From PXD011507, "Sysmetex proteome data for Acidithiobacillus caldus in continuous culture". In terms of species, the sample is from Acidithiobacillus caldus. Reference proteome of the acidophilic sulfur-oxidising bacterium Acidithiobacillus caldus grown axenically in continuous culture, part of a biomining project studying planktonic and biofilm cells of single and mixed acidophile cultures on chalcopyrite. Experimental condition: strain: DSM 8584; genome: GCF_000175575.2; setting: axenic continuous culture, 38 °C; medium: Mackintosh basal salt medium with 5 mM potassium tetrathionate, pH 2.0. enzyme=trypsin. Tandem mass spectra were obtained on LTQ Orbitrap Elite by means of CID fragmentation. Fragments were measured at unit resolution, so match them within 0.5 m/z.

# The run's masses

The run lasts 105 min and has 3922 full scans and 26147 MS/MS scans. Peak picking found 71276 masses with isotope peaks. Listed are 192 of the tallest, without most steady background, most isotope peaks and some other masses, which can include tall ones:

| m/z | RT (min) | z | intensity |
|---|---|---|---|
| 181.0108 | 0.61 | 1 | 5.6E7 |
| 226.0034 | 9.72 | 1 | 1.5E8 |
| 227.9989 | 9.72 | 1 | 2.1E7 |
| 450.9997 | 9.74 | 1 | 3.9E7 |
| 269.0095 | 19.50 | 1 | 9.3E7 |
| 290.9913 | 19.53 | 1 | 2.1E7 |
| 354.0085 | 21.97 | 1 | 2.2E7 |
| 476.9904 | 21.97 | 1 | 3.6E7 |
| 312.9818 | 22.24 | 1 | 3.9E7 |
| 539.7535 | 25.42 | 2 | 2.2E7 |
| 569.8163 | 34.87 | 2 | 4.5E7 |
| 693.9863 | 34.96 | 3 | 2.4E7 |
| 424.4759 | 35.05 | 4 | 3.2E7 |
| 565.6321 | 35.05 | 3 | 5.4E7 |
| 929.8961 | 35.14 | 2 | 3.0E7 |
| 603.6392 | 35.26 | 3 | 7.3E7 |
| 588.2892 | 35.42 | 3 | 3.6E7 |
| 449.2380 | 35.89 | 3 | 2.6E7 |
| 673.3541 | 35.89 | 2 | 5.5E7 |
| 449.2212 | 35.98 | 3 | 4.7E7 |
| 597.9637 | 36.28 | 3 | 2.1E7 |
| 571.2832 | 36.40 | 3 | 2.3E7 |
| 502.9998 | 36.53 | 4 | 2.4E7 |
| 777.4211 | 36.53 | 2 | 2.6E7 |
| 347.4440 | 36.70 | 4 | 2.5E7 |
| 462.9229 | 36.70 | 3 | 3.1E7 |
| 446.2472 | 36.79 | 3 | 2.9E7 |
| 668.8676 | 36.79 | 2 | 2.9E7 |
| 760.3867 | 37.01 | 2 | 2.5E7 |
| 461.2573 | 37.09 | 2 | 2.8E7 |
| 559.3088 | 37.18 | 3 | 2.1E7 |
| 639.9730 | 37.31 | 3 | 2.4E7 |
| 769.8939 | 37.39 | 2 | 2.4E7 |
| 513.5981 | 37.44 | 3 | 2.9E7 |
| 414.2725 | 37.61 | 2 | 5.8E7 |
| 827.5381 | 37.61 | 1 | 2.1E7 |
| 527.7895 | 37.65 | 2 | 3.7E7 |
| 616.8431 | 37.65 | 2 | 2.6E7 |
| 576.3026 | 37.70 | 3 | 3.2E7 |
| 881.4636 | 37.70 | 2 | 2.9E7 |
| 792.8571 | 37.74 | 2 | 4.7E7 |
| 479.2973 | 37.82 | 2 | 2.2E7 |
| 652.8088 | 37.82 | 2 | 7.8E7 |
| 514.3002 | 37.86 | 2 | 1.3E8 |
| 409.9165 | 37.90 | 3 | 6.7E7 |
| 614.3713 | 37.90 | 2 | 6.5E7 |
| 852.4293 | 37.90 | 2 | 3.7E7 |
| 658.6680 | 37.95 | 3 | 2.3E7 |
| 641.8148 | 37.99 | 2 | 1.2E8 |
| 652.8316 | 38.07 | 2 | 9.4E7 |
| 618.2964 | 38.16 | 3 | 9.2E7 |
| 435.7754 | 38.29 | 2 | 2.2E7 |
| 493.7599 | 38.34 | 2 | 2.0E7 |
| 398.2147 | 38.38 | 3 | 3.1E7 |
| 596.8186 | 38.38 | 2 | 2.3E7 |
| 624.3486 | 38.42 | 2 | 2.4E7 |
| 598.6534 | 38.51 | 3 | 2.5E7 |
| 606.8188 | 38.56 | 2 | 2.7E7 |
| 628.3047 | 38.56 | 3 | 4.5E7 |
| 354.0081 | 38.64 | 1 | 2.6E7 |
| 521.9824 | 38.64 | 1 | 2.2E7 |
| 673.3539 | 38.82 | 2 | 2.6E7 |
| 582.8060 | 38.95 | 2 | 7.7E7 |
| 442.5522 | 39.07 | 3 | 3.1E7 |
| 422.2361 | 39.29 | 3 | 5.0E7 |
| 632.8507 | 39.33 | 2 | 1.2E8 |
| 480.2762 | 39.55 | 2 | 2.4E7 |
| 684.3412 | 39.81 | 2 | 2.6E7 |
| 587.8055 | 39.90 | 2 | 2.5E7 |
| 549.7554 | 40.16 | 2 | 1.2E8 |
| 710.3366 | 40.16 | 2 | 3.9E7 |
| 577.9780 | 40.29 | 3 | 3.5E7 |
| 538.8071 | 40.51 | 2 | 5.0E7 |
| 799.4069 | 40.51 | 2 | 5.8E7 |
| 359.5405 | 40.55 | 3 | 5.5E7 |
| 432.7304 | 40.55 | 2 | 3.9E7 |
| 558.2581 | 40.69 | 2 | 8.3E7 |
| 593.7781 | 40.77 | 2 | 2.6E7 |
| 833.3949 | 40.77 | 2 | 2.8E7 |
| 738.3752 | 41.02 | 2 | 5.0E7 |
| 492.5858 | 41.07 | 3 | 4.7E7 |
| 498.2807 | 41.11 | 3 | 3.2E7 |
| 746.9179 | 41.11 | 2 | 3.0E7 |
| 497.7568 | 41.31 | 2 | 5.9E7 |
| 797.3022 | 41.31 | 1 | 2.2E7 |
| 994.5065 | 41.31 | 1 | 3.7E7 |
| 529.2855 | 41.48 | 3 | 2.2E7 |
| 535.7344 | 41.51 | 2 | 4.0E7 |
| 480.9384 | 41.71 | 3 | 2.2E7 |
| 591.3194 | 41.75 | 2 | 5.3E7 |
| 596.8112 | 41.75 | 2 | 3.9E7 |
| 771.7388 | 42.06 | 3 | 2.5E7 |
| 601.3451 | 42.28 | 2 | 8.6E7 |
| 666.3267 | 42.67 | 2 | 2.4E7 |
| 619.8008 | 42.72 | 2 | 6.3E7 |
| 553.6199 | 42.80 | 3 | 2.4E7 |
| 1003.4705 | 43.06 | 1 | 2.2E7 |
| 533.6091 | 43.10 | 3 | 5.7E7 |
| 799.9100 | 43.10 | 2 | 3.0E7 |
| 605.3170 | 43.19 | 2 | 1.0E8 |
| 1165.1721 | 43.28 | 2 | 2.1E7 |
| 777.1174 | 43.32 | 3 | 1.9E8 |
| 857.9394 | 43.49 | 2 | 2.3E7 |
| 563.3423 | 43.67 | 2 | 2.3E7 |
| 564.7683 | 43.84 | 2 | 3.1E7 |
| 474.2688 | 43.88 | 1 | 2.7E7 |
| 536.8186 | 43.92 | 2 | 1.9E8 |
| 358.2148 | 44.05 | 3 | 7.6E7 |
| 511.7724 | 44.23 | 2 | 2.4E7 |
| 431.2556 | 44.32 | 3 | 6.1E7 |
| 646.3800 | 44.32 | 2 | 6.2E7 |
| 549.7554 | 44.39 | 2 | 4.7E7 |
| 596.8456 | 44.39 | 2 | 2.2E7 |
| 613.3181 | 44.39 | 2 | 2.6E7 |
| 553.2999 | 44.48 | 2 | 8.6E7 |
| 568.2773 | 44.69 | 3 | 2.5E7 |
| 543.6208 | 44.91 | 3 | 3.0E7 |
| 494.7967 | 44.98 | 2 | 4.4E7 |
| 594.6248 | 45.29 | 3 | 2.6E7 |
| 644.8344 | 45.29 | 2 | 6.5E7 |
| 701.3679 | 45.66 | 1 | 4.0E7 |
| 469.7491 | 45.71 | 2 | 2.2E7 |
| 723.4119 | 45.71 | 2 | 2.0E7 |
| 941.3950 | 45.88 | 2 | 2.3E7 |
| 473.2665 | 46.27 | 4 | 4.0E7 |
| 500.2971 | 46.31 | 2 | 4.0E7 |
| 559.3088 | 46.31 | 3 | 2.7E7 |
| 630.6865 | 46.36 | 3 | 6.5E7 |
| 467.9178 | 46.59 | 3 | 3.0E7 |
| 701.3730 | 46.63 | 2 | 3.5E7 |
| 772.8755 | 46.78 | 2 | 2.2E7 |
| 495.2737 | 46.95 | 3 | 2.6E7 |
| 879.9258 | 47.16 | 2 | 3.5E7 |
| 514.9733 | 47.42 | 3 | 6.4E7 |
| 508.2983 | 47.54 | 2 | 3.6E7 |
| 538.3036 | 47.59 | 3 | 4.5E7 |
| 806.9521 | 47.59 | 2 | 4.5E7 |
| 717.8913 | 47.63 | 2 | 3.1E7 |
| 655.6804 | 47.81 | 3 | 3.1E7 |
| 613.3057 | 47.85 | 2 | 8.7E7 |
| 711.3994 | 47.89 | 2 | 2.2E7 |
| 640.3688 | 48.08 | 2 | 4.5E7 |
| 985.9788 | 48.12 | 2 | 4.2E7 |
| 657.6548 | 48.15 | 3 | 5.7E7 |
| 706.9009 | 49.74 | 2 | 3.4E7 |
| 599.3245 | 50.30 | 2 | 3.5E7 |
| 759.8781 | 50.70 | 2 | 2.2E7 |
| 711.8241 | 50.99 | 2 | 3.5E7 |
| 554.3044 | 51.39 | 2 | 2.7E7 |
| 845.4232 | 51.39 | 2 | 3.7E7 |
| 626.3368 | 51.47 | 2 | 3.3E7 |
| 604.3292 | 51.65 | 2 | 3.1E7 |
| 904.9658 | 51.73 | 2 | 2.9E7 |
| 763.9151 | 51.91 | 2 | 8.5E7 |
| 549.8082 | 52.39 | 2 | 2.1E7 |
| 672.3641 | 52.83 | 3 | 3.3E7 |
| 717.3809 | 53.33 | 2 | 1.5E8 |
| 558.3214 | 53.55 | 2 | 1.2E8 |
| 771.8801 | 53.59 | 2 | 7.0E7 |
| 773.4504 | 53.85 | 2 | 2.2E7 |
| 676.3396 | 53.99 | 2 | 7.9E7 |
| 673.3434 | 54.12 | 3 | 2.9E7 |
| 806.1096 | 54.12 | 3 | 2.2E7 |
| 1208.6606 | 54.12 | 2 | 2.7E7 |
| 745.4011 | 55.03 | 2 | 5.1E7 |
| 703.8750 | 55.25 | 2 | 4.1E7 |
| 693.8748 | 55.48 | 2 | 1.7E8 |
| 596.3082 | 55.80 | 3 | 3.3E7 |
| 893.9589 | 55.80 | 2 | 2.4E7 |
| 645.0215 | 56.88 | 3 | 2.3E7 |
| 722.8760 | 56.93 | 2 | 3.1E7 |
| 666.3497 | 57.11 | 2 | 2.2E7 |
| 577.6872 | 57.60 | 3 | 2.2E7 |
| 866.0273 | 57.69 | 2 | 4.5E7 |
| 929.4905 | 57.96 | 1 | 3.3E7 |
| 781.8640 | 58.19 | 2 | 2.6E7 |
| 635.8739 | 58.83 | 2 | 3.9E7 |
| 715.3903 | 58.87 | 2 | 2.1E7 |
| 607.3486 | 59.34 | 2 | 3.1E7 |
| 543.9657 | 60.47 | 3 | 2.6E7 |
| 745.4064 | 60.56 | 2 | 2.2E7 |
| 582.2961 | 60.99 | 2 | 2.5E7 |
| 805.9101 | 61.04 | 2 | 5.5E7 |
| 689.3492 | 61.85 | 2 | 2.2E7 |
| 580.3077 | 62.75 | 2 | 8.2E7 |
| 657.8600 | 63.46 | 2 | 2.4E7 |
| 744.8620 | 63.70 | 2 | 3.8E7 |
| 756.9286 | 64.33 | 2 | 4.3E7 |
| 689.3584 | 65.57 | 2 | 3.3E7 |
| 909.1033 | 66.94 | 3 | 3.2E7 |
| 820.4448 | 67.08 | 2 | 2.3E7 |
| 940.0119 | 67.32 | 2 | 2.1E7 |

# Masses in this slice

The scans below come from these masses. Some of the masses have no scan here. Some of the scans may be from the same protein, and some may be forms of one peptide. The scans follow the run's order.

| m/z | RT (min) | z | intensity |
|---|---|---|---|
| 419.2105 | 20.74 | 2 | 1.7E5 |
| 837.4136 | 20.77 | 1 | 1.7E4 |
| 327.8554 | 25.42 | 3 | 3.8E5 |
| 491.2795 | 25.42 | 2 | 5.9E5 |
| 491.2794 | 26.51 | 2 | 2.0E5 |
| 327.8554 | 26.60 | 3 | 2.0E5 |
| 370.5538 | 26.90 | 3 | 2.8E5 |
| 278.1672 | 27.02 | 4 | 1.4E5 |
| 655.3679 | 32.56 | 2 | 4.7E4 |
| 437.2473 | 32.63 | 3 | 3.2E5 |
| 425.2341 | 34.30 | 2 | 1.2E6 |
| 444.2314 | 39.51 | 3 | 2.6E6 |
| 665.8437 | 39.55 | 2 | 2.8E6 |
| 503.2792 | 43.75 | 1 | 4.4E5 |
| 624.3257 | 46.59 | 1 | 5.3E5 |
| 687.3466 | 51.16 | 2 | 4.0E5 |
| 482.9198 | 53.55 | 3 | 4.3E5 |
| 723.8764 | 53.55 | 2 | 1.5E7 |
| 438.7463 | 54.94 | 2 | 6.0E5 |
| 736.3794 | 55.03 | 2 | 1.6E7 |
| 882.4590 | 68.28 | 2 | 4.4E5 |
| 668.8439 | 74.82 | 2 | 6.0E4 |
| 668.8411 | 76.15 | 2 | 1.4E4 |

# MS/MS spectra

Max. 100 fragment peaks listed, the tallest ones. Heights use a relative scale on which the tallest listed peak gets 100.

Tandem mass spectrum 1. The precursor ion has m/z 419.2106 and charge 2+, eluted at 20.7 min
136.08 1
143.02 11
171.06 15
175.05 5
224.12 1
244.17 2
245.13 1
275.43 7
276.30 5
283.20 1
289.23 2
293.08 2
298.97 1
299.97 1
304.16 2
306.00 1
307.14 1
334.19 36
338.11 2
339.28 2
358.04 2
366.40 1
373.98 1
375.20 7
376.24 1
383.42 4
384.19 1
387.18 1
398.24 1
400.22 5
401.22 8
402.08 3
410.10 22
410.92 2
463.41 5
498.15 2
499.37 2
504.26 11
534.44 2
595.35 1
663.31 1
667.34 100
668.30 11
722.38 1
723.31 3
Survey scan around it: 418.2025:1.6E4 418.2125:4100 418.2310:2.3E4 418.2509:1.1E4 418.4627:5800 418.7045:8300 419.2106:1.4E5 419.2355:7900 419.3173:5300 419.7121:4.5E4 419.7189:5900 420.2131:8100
Candidates, best first:
- AVYEAER [0.99]
From: Type I glyceraldehyde-3-phosphate dehydrogenase (BAE27_14765, A0A1E7YJ75)
Ion assignments: y1 +R at 175.05, y2 +E at 304.16, y3 +A at 375.20, y4 +E at 504.26, y5 +Y at 667.34, b2 +AV at 171.06, b3 +Y at 334.19, a2 at 143.02, parent-H2O++ at 410.10, y3 13C at 376.24, y5 13C at 668.30

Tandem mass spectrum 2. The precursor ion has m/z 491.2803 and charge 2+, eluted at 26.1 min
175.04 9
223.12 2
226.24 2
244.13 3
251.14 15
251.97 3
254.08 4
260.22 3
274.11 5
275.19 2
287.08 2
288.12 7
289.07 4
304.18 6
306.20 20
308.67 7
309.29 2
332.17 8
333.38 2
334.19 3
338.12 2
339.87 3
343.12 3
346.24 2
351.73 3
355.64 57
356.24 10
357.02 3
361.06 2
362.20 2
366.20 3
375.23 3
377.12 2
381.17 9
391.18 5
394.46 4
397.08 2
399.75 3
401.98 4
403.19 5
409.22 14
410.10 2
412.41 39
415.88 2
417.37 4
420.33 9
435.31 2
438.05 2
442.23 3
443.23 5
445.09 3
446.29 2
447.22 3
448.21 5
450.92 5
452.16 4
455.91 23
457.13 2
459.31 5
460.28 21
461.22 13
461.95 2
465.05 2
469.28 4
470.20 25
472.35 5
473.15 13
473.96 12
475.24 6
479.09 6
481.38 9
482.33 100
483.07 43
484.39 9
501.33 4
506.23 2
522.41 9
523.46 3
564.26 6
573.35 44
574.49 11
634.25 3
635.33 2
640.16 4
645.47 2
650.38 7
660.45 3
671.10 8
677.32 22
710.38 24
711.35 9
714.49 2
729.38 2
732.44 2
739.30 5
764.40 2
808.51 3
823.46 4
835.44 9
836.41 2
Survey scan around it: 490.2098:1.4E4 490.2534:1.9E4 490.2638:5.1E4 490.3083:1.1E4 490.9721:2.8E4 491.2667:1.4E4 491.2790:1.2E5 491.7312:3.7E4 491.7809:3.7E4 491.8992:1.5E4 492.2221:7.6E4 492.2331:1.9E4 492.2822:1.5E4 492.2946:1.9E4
Candidates, best first:
- ASLHIQGGAK [0.99]
From: Type I glyceraldehyde-3-phosphate dehydrogenase (BAE27_14765, A0A1E7YJ75)
Ion assignments: y3 +GAK at 275.19, y4 +G at 332.17, y5 +Q at 460.28, y6 +I at 573.35, y7 +H at 710.38, y7++ at 355.64, y8 +L at 823.46, y8++ at 412.41, y9++ +S at 455.91, b4 at 409.22, b5 +I at 522.41, b6 +Q at 650.38, b8 +GG at 764.40, b9 +A at 835.44, y5-NH3 at 443.23, b3-H2O at 254.08, b4-H2O at 391.18, a3 at 244.13, a4 at 381.17, parent-H2O++ at 482.33, b4 13C at 410.10, b5 13C at 523.46, y6 13C at 574.49, y7 13C at 711.35, b9 13C at 836.41

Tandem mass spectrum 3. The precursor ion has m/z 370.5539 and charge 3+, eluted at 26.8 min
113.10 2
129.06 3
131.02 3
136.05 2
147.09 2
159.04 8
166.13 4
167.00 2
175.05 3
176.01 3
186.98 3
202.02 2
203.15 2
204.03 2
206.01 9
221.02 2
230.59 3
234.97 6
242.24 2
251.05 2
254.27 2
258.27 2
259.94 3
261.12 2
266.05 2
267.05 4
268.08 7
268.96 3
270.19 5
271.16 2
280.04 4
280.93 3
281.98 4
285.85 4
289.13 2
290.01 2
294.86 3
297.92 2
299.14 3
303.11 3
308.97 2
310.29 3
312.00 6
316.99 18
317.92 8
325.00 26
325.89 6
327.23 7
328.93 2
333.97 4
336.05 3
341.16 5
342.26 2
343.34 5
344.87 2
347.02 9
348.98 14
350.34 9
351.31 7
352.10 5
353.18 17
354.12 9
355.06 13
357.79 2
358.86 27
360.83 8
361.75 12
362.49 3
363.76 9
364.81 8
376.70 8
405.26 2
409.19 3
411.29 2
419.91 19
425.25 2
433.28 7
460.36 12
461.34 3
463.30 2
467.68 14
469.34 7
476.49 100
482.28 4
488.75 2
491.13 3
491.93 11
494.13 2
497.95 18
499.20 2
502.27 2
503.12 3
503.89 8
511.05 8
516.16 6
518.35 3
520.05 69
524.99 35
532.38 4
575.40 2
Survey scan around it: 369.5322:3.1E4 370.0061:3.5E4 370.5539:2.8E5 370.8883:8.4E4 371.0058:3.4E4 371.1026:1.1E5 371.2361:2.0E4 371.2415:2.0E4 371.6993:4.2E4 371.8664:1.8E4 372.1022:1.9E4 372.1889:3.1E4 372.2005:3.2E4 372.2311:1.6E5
Compared with scan 2, the neutral mass is about 128.09 Da heavier. Moved by the same mass, divided by the ion's charge: that scan's y4 to 460.36 (y5 here), y7++ to 419.91 (y8++ here), y8++ to 476.49 (y9++ here), y9++ to 520.05 (y10++ here).
Candidates, best first:
- ASLHIQGGAKK [0.99]
From: Type I glyceraldehyde-3-phosphate dehydrogenase (BAE27_14765, A0A1E7YJ75)
Ion assignments: y1 +K at 147.09, y5 at 460.36, y8++ +HIQ at 419.91, y9++ +L at 476.49, y10++ +S at 520.05, y10+++ at 347.02, b2 +AS at 159.04, y5 13C at 461.34

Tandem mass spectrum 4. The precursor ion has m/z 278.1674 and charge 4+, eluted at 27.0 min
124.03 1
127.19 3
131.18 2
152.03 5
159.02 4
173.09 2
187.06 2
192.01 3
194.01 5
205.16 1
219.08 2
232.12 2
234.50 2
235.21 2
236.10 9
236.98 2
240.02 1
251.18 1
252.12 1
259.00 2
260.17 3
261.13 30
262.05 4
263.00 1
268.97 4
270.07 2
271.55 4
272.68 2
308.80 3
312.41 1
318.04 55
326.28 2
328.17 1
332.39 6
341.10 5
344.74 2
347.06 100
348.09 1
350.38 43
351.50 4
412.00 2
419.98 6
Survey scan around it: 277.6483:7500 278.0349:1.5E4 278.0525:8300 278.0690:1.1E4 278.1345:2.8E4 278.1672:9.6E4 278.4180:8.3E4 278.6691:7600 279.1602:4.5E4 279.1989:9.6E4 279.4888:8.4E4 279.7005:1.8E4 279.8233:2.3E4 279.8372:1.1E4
Candidates, best first:
- ASLHIQGGAKK [0.75]
From: Type I glyceraldehyde-3-phosphate dehydrogenase (BAE27_14765, A0A1E7YJ75), if the peptide is right
Ion assignments: y9+++ at 318.04, y10+++ +S at 347.06, b2 +AS at 159.02

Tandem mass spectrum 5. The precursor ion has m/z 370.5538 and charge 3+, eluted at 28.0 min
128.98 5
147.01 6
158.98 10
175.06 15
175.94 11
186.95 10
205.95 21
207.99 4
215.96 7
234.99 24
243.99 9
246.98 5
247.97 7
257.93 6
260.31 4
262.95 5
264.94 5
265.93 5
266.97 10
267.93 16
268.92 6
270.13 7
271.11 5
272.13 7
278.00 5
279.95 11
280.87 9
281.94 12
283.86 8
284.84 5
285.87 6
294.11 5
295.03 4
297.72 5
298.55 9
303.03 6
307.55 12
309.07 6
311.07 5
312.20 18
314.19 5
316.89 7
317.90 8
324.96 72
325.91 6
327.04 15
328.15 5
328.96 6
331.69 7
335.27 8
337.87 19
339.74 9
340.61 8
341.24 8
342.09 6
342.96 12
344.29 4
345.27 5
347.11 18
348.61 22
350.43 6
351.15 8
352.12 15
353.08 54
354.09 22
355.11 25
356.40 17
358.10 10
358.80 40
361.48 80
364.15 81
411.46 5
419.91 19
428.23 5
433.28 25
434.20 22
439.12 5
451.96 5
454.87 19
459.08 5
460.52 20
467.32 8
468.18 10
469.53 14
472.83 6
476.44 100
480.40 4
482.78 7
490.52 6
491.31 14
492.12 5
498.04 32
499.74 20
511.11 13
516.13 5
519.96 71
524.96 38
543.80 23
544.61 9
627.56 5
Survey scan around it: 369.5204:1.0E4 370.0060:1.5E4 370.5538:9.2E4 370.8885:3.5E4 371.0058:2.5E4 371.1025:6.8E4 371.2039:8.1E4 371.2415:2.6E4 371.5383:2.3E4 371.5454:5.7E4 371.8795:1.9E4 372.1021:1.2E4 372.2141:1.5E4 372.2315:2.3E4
The same precursor as scan 3. Shared peaks include that scan's b2, y8++, y9++ and y10++.
Candidates, best first:
- ASLHIQGGAKK [0.90]
From: Type I glyceraldehyde-3-phosphate dehydrogenase (BAE27_14765, A0A1E7YJ75)
Ion assignments: y8++ at 419.91, y9++ +L at 476.44, y10++ +S at 519.96, b2 +AS at 158.98, b3 +L at 272.13

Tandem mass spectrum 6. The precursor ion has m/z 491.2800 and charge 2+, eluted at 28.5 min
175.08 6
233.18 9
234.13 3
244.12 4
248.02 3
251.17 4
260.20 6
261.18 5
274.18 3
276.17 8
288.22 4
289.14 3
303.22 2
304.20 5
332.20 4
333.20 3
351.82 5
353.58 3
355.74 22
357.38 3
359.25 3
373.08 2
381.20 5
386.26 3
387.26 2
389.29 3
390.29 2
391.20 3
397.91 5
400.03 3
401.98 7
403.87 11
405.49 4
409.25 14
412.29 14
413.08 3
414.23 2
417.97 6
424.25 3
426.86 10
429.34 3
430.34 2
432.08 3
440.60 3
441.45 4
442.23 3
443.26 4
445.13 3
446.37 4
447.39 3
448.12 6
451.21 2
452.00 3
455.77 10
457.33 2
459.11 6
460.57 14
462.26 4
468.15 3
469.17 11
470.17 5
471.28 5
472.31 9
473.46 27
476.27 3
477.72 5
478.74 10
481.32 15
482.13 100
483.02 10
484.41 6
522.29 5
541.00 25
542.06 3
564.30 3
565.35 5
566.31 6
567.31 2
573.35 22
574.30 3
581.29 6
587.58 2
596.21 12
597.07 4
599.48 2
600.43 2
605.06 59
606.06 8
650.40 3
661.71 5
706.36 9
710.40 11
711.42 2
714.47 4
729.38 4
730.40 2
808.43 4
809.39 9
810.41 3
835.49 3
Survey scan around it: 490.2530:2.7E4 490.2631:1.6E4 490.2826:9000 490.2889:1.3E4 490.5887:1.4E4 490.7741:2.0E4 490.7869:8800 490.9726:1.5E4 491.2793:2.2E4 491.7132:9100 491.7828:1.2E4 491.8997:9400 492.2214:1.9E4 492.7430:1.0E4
The same precursor as scan 2, but 2 min later. Shared peaks include that scan's b6, b9, y4, y6, y7, y7++, y8++ and y9++.
Candidates, best first:
- ASLHIQGGAK [0.99]
From: Type I glyceraldehyde-3-phosphate dehydrogenase (BAE27_14765, A0A1E7YJ75)
Ion assignments: y4 at 332.20, y6 +IQ at 573.35, y7 +H at 710.40, y7++ at 355.74, y8++ +L at 412.29, y9++ +S at 455.77, b4 at 409.25, b5 +I at 522.29, b6 +Q at 650.40, b9 +GGA at 835.49, b4-H2O at 391.20, a4 at 381.20, parent-H2O++ at 482.13, y6 13C at 574.30, y7 13C at 711.42

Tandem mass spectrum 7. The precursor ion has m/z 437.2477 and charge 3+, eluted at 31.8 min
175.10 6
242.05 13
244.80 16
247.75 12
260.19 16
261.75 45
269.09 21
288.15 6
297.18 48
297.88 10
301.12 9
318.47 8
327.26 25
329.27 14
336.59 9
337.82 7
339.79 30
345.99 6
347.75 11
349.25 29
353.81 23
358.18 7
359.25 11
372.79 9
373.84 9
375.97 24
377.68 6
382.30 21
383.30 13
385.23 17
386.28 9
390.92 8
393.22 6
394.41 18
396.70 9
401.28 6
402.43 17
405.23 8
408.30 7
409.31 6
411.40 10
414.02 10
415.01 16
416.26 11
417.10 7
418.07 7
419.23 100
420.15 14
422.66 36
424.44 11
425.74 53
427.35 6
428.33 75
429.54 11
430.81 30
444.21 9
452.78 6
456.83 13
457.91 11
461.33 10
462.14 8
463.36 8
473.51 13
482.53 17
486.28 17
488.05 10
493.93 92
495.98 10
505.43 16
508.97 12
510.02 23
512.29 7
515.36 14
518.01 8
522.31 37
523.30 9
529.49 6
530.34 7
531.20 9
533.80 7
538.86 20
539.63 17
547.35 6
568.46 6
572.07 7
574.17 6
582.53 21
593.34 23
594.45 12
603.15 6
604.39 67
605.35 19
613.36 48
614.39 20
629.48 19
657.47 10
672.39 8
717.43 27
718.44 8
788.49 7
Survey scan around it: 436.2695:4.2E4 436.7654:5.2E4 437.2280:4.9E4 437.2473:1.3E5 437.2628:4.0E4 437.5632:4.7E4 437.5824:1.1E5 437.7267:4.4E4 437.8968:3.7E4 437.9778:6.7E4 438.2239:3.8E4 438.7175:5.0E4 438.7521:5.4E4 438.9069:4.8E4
Candidates, best first:
- RVEHAIGLSAEK [0.99]
From: Peroxiredoxin (BAE27_14715, A0A1E7YJ65)
Ion assignments: y5 at 547.35, y6 +G at 604.39, y7 +I at 717.43, y7++ at 359.25, y8 +A at 788.49, b3 +RVE at 385.23, b4 +H at 522.31, b4++ at 261.75, b5 +A at 593.34, b5++ at 297.18, b6++ +I at 353.81, b7++ +G at 382.30, b9++ +LS at 482.53, b10++ +A at 518.01, b11++ +E at 582.53, y5-NH3 at 530.34, b4 13C at 523.30, b5 13C at 594.45, y6 13C at 605.35, y7 13C at 718.44

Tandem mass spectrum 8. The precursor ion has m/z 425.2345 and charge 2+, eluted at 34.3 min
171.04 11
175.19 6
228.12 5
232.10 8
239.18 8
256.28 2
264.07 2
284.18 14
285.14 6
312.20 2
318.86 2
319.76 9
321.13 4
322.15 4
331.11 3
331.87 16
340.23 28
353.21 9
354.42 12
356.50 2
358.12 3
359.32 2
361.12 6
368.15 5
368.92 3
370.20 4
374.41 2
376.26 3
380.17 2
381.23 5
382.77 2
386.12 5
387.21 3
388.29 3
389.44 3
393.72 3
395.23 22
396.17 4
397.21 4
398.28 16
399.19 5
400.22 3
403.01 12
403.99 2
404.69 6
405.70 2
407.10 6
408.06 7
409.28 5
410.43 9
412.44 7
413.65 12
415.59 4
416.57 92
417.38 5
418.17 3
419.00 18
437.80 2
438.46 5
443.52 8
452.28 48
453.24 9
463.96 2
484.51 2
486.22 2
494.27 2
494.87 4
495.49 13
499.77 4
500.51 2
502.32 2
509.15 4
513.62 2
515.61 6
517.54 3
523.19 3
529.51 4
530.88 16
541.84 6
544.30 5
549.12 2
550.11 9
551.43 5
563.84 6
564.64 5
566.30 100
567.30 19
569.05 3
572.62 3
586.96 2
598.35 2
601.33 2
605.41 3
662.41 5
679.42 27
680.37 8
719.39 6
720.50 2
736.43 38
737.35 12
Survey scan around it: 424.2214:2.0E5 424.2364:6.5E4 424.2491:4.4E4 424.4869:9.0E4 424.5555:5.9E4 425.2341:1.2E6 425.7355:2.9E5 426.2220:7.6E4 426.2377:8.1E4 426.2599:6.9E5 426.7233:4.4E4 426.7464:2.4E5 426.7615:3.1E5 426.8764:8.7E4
Candidates, best first:
- IGINGYGR [0.99]
From: Type I glyceraldehyde-3-phosphate dehydrogenase (BAE27_14765, A0A1E7YJ75)
Ion assignments: y1 +R at 175.19, y2 +G at 232.10, y3 +Y at 395.23, y4 +G at 452.28, y5 +N at 566.30, y6 +I at 679.42, y6++ at 340.23, y7 +G at 736.43, b2 +IG at 171.04, b3 +I at 284.18, b4 +N at 398.28, y7-NH3 at 719.39, b4-NH3 at 381.23, b6-NH3 at 601.33, a3 at 256.28, parent-H2O++ at 416.57, y3 13C at 396.17, b4 13C at 399.19, y4 13C at 453.24, y5 13C at 567.30, y6 13C at 680.37, y7-NH3 13C at 720.50, y7 13C at 737.35

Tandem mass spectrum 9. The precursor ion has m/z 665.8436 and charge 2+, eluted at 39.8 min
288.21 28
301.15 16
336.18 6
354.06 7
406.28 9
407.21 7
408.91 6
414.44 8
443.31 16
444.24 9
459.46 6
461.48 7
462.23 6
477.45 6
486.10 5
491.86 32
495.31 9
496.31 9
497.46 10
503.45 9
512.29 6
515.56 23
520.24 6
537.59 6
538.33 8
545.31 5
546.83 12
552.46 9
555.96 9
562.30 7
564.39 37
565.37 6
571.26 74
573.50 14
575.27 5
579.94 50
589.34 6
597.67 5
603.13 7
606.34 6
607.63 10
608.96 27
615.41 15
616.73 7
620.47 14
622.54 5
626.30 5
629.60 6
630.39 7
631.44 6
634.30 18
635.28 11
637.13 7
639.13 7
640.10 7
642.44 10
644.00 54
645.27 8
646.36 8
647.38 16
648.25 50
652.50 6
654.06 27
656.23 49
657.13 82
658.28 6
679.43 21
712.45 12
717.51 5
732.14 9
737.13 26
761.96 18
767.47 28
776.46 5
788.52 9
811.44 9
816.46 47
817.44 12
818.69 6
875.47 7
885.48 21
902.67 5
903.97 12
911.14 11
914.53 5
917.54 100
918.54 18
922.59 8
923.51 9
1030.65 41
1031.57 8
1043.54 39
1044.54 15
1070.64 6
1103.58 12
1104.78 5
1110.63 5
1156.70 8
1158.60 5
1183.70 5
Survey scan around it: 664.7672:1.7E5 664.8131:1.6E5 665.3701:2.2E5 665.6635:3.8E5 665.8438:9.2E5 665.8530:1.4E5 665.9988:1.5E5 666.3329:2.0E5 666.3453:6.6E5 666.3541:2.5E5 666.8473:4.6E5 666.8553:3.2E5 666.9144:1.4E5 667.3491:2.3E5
Candidates, best first:
- TAQITHDFEIR [0.99]
From: Peroxiredoxin (BAE27_14715, A0A1E7YJ65)
Ion assignments: y2 +IR at 288.21, y4 +FE at 564.39, y5 +D at 679.43, y6 +H at 816.46, y6++ at 408.91, y7 +T at 917.54, y8 +I at 1030.65, y9 +Q at 1158.60, y9++ at 579.94, y10++ +A at 615.41, b3 +TAQ at 301.15, b4 +I at 414.44, b6 +TH at 652.50, b7 +D at 767.47, b8 +F at 914.53, b9 +E at 1043.54, b10 +I at 1156.70, parent-H2O++ at 657.13, y4 13C at 565.37, y6 13C at 817.44, y7 13C at 918.54, y8 13C at 1031.57, b9 13C at 1044.54

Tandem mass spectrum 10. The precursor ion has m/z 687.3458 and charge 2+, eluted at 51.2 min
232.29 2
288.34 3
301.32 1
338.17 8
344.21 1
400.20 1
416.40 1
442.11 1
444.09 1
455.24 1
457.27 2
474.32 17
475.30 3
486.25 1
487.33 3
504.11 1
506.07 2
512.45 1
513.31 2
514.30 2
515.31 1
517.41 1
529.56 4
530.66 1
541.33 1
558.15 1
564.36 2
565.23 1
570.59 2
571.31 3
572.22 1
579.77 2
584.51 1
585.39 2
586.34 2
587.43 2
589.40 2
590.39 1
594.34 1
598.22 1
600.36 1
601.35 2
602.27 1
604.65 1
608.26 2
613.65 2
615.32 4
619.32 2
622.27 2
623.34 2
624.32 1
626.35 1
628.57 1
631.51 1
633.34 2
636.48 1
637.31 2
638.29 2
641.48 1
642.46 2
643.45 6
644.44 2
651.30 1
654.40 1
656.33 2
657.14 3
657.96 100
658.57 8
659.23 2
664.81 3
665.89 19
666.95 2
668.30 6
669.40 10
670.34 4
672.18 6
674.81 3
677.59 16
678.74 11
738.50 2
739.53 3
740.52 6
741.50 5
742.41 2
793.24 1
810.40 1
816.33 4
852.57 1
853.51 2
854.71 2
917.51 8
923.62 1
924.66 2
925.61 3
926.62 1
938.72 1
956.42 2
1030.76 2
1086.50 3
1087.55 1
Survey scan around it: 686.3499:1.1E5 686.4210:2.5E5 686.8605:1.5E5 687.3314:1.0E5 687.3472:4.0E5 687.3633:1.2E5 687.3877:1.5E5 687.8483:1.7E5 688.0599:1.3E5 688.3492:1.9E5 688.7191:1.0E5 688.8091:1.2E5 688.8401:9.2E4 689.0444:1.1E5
Candidates, best first:
- [Carbamyl]-TAQITHDFEIR [0.35]
From: Peroxiredoxin (BAE27_14715, A0A1E7YJ65), if the peptide is right
Ion assignments: y2 +IR at 288.34, y4 +FE at 564.36, y6 +HD at 816.33, y7 +T at 917.51, y10++ +AQI at 615.32, b9 at 1086.50, b9 13C at 1087.55

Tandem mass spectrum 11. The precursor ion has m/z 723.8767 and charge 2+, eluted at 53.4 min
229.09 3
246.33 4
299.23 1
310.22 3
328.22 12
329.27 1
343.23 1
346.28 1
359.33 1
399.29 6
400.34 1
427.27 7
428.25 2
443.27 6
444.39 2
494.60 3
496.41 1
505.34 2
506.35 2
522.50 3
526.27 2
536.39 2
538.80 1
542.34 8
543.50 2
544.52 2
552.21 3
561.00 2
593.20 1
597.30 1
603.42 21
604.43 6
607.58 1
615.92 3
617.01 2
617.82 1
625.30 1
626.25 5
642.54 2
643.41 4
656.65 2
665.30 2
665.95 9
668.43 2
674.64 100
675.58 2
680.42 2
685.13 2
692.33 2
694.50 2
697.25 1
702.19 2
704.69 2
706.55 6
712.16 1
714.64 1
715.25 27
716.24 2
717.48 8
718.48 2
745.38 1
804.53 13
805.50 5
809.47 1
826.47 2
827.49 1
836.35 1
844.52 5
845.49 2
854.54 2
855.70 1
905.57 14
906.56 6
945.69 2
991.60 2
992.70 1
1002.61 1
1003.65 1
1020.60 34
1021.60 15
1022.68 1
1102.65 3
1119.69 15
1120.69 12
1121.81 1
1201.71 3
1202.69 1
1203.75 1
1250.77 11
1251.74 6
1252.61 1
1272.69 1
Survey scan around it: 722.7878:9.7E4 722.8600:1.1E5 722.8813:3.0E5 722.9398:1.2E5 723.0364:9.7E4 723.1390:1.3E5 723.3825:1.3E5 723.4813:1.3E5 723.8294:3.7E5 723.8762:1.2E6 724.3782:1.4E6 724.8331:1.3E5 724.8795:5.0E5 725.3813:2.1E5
Candidates, best first:
- VPMVDTSNPFIAR [0.99]
From: Phosphoribulokinase (BAE27_08340, A0A1E7YM60)
Ion assignments: y2 +AR at 246.33, y5 +PFI at 603.42, y6 +N at 717.48, y7 +S at 804.53, y8 +T at 905.57, y9 +D at 1020.60, y10 +V at 1119.69, y11 +M at 1250.77, y12++ +P at 674.64, b3 +VPM at 328.22, b4 +V at 427.27, b5 +D at 542.34, b6 +T at 643.41, b8 +SN at 844.52, b11 +PFI at 1201.71, y10-NH3 at 1102.65, b3-H2O at 310.22, b8-H2O at 826.47, a4 at 399.29, parent-H2O++ at 715.25, b4 13C at 428.25, b5 13C at 543.50, y5 13C at 604.43, y6 13C at 718.48, y7 13C at 805.50, b8 13C at 845.49, y8 13C at 906.56, y9 13C at 1021.60, y10 13C at 1120.69, b11 13C at 1202.69, y11 13C at 1251.74

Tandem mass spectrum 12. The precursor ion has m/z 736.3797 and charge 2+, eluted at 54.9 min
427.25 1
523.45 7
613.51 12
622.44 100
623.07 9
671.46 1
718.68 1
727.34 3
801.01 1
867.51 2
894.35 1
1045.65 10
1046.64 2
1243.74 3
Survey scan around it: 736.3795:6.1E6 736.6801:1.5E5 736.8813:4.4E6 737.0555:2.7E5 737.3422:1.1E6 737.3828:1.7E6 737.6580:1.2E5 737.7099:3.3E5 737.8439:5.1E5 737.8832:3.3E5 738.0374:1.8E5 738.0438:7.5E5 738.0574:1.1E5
Candidates, best first:
- DIPTPDESMVVIR [0.60]
From: Phosphoribulokinase (BAE27_08340, A0A1E7YM60), if the peptide is right
Ion assignments: y9 at 1045.65, y9++ at 523.45, y11 +PT at 1243.74, y11++ at 622.44, b4 at 427.25, y11-H2O++ at 613.51, parent-H2O++ at 727.34, y9 13C at 1046.64

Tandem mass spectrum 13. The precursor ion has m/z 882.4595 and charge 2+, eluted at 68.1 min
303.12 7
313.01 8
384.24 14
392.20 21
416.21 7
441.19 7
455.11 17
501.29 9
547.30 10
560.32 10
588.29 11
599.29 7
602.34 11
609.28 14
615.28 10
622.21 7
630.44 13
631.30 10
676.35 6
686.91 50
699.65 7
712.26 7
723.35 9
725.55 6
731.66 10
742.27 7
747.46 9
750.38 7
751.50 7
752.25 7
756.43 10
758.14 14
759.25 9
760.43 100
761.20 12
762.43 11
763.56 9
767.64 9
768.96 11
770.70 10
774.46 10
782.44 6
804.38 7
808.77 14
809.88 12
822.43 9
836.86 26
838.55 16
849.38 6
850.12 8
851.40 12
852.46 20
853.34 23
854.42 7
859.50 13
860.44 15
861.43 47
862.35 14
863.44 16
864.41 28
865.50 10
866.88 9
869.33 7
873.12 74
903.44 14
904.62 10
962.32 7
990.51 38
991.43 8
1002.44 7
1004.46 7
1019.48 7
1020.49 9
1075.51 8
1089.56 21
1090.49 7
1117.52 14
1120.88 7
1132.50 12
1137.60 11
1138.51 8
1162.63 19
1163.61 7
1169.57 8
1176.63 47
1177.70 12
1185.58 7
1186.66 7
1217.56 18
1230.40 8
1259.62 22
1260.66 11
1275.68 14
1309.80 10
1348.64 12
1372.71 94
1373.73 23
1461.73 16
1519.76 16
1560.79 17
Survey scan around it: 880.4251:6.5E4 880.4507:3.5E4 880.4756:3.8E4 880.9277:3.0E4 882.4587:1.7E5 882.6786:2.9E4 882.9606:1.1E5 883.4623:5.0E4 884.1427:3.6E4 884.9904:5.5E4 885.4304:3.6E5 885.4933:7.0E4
Candidates, best first:
- FPFPVSVEGQEMLVGK [0.99]
From: Type I glyceraldehyde-3-phosphate dehydrogenase (BAE27_14765, A0A1E7YJ75)
Ion assignments: y3 +VGK at 303.12, y4 +L at 416.21, y5 +M at 547.30, y6 +E at 676.35, y7 +Q at 804.38, y8 +G at 861.43, y9 +E at 990.51, y10 +V at 1089.56, y11 +S at 1176.63, y12 +V at 1275.68, y13 +P at 1372.71, y13++ at 686.91, y14 +F at 1519.76, y14++ at 760.43, b3 +FPF at 392.20, b5 +PV at 588.29, b7 +SV at 774.46, b8 +E at 903.44, b11 +GQE at 1217.56, b12 +M at 1348.64, b13 +L at 1461.73, b14 +V at 1560.79, y14-H2O++ at 751.50, b7-H2O at 756.43, a5 at 560.32, parent-H2O++ at 873.12, y8 13C at 862.35, y9 13C at 991.43, y10 13C at 1090.49, y11 13C at 1177.70, y13 13C at 1373.73

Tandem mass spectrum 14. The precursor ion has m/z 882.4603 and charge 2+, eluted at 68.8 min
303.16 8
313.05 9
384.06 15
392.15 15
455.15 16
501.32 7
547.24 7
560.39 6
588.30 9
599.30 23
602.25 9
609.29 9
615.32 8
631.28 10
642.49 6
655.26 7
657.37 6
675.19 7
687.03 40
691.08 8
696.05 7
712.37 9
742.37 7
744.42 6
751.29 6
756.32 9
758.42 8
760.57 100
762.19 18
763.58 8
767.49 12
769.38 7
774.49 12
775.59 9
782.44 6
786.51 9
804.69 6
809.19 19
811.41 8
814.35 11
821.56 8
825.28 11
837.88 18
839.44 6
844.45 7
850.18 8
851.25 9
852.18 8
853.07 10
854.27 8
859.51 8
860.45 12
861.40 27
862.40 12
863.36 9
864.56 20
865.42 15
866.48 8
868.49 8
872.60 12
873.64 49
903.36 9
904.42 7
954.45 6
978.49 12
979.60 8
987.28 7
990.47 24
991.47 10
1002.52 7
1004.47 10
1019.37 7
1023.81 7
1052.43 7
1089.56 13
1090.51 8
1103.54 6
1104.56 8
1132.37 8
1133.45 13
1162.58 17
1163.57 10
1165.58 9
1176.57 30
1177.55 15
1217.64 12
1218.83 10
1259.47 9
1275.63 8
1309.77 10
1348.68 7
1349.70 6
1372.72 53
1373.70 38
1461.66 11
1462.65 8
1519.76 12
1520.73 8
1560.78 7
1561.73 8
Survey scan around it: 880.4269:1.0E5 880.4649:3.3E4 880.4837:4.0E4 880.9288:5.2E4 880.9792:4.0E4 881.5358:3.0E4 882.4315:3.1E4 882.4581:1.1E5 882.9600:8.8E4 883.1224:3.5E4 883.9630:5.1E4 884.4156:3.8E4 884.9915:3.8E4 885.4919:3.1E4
The same precursor as scan 13. Shared peaks include scan 13's y9, y10, y11, y12, y13, y13++, y14 and y14++.
Candidates, best first:
- FPFPVSVEGQEMLVGK [0.99]
From: Type I glyceraldehyde-3-phosphate dehydrogenase (BAE27_14765, A0A1E7YJ75)
Ion assignments: y3 +VGK at 303.16, y5 +ML at 547.24, y8 +GQE at 861.40, y9 +E at 990.47, y10 +V at 1089.56, y11 +S at 1176.57, y12 +V at 1275.63, y13 +P at 1372.72, y13++ at 687.03, y14 +F at 1519.76, y14++ at 760.57, y15++ +P at 809.19, b3 +FPF at 392.15, b5 +PV at 588.30, b6 +S at 675.19, b7 +V at 774.49, b8 +E at 903.36, b11 +GQE at 1217.64, b12 +M at 1348.68, b13 +L at 1461.66, b14 +V at 1560.78, y8-NH3 at 844.45, b6-H2O at 657.37, b7-H2O at 756.32, a5 at 560.39, parent-H2O++ at 873.64, y8 13C at 862.40, y9 13C at 991.47, y10 13C at 1090.51, y11 13C at 1177.55, b11 13C at 1218.83, b12 13C at 1349.70, y13 13C at 1373.70, b13 13C at 1462.65, y14 13C at 1520.73, b14 13C at 1561.73

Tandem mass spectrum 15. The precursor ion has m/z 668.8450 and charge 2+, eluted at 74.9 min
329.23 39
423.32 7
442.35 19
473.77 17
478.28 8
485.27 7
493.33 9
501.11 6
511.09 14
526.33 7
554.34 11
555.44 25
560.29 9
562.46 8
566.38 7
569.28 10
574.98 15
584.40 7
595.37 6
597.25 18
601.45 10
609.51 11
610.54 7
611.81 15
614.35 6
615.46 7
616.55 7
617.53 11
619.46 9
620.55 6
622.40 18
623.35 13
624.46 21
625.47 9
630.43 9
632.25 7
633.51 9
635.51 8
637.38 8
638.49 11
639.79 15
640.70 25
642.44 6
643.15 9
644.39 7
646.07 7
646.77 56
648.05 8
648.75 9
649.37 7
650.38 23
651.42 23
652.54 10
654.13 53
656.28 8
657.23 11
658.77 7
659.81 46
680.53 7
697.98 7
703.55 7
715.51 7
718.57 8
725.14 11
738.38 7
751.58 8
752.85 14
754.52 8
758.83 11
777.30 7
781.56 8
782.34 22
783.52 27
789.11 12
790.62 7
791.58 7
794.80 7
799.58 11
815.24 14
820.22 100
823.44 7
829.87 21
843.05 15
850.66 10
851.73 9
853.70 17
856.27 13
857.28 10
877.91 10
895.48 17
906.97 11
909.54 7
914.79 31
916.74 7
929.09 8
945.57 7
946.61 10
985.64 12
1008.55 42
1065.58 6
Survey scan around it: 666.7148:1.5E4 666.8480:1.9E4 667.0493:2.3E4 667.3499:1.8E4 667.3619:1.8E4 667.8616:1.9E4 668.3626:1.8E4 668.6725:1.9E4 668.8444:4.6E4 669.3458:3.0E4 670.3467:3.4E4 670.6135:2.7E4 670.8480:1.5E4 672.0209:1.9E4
Candidates, best first:
- MGYAMEVILGPR [0.99]
From: Phosphoribulokinase (BAE27_08340, A0A1E7YM60)
Ion assignments: y3 +GPR at 329.23, y4 +L at 442.35, y5 +I at 555.44, y7 +EV at 783.52, y8 +M at 914.79, y9 +A at 985.64, y9++ at 493.33, y10++ +Y at 574.98, b4 at 423.32, b5 +M at 554.34, b7 +EV at 782.34, b8 +I at 895.48, b9 +L at 1008.55, b10 +G at 1065.58, y6-NH3 at 637.38, a5 at 526.33, parent-H2O++ at 659.81

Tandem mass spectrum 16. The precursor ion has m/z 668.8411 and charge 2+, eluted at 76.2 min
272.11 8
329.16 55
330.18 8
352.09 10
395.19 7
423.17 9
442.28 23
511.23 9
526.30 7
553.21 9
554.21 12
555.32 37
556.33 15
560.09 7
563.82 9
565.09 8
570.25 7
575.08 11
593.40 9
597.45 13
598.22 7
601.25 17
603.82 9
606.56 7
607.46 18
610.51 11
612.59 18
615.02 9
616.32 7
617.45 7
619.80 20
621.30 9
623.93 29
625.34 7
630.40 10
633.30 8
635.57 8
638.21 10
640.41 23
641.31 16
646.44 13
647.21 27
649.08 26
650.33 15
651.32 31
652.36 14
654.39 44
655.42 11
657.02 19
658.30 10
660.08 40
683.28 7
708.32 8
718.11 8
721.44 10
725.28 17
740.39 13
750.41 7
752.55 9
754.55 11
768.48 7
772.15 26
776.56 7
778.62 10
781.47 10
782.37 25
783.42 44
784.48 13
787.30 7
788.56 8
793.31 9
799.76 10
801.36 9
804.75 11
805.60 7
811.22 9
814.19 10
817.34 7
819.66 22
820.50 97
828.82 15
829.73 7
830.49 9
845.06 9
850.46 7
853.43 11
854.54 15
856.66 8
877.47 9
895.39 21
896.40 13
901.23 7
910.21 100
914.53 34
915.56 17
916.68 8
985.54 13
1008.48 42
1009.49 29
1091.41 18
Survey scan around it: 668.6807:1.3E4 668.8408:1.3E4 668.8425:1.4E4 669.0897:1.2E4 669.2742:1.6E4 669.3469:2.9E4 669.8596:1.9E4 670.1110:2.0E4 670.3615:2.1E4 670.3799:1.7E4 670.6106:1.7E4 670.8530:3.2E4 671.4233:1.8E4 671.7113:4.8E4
The same precursor as scan 15. Shared peaks include scan 15's b8, b9, y3, y4, y5, y7, y8 and y9.
Candidates, best first:
- MGYAMEVILGPR [0.99]
From: Phosphoribulokinase (BAE27_08340, A0A1E7YM60)
Ion assignments: y2 +PR at 272.11, y3 +G at 329.16, y4 +L at 442.28, y5 +I at 555.32, y6 +V at 654.39, y7 +E at 783.42, y8 +M at 914.53, y9 +A at 985.54, b3 +MGY at 352.09, b4 +A at 423.17, b5 +M at 554.21, b6 +E at 683.28, b7 +V at 782.37, b8 +I at 895.39, b9 +L at 1008.48, a4 at 395.19, a5 at 526.30, parent-H2O++ at 660.08, y5 13C at 556.33, y6 13C at 655.42, y7 13C at 784.48, b8 13C at 896.40, y8 13C at 915.56, b9 13C at 1009.49

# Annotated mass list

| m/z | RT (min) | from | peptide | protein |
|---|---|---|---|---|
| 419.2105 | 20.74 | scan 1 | AVYEAER | Type I glyceraldehyde-3-phosphate dehydrogenase (A0A1E7YJ75) |
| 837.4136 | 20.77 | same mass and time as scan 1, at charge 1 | AVYEAER | Type I glyceraldehyde-3-phosphate dehydrogenase (A0A1E7YJ75) |
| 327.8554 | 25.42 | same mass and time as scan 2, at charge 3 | ASLHIQGGAK | Type I glyceraldehyde-3-phosphate dehydrogenase (A0A1E7YJ75) |
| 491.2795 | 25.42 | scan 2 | ASLHIQGGAK | Type I glyceraldehyde-3-phosphate dehydrogenase (A0A1E7YJ75) |
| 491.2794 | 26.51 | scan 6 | ASLHIQGGAK | Type I glyceraldehyde-3-phosphate dehydrogenase (A0A1E7YJ75) |
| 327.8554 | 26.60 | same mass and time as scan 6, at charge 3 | ASLHIQGGAK | Type I glyceraldehyde-3-phosphate dehydrogenase (A0A1E7YJ75) |
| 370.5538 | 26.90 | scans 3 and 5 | ASLHIQGGAKK | Type I glyceraldehyde-3-phosphate dehydrogenase (A0A1E7YJ75) |
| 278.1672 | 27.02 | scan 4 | ASLHIQGGAKK (uncertain) | Type I glyceraldehyde-3-phosphate dehydrogenase (A0A1E7YJ75), if the peptide is right |
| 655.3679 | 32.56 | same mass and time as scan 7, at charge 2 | RVEHAIGLSAEK | Peroxiredoxin (A0A1E7YJ65) |
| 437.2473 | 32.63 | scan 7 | RVEHAIGLSAEK | Peroxiredoxin (A0A1E7YJ65) |
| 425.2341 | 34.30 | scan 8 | IGINGYGR | Type I glyceraldehyde-3-phosphate dehydrogenase (A0A1E7YJ75) |
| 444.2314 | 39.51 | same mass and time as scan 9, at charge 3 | TAQITHDFEIR | Peroxiredoxin (A0A1E7YJ65) |
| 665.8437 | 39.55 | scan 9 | TAQITHDFEIR | Peroxiredoxin (A0A1E7YJ65) |
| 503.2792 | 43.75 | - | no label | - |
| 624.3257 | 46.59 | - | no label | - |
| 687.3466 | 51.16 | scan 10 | [Carbamyl]-TAQITHDFEIR (only a guess) | Peroxiredoxin (A0A1E7YJ65), if the peptide is right |
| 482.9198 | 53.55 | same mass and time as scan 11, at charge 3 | VPMVDTSNPFIAR | Phosphoribulokinase (A0A1E7YM60) |
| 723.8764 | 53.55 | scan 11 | VPMVDTSNPFIAR | Phosphoribulokinase (A0A1E7YM60) |
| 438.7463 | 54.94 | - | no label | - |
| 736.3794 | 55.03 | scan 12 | DIPTPDESMVVIR (uncertain) | Phosphoribulokinase (A0A1E7YM60), if the peptide is right |
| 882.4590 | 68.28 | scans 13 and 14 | FPFPVSVEGQEMLVGK | Type I glyceraldehyde-3-phosphate dehydrogenase (A0A1E7YJ75) |
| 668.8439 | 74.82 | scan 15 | MGYAMEVILGPR | Phosphoribulokinase (A0A1E7YM60) |
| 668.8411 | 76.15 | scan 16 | MGYAMEVILGPR | Phosphoribulokinase (A0A1E7YM60) |

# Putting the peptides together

- Scans 1, 2, 3, 5, 6, 8, 13 and 14: 5 peptides of Type I glyceraldehyde-3-phosphate dehydrogenase (BAE27_14765, A0A1E7YJ75). These scans cover residues 5-12, 20-26, 57-72 and 109-119 of its 338 residues. Scan 4 may belong here too.
- Scans 7 and 9: 2 peptides of Peroxiredoxin (BAE27_14715, A0A1E7YJ65). These scans cover residues 106-117 and 128-138 of its 142 residues. Scan 10 may belong here too.
- Scans 11, 15 and 16: 2 peptides of Phosphoribulokinase (BAE27_08340, A0A1E7YM60). These scans cover residues 208-220 and 267-278 of its 290 residues. Scan 12 may belong here too.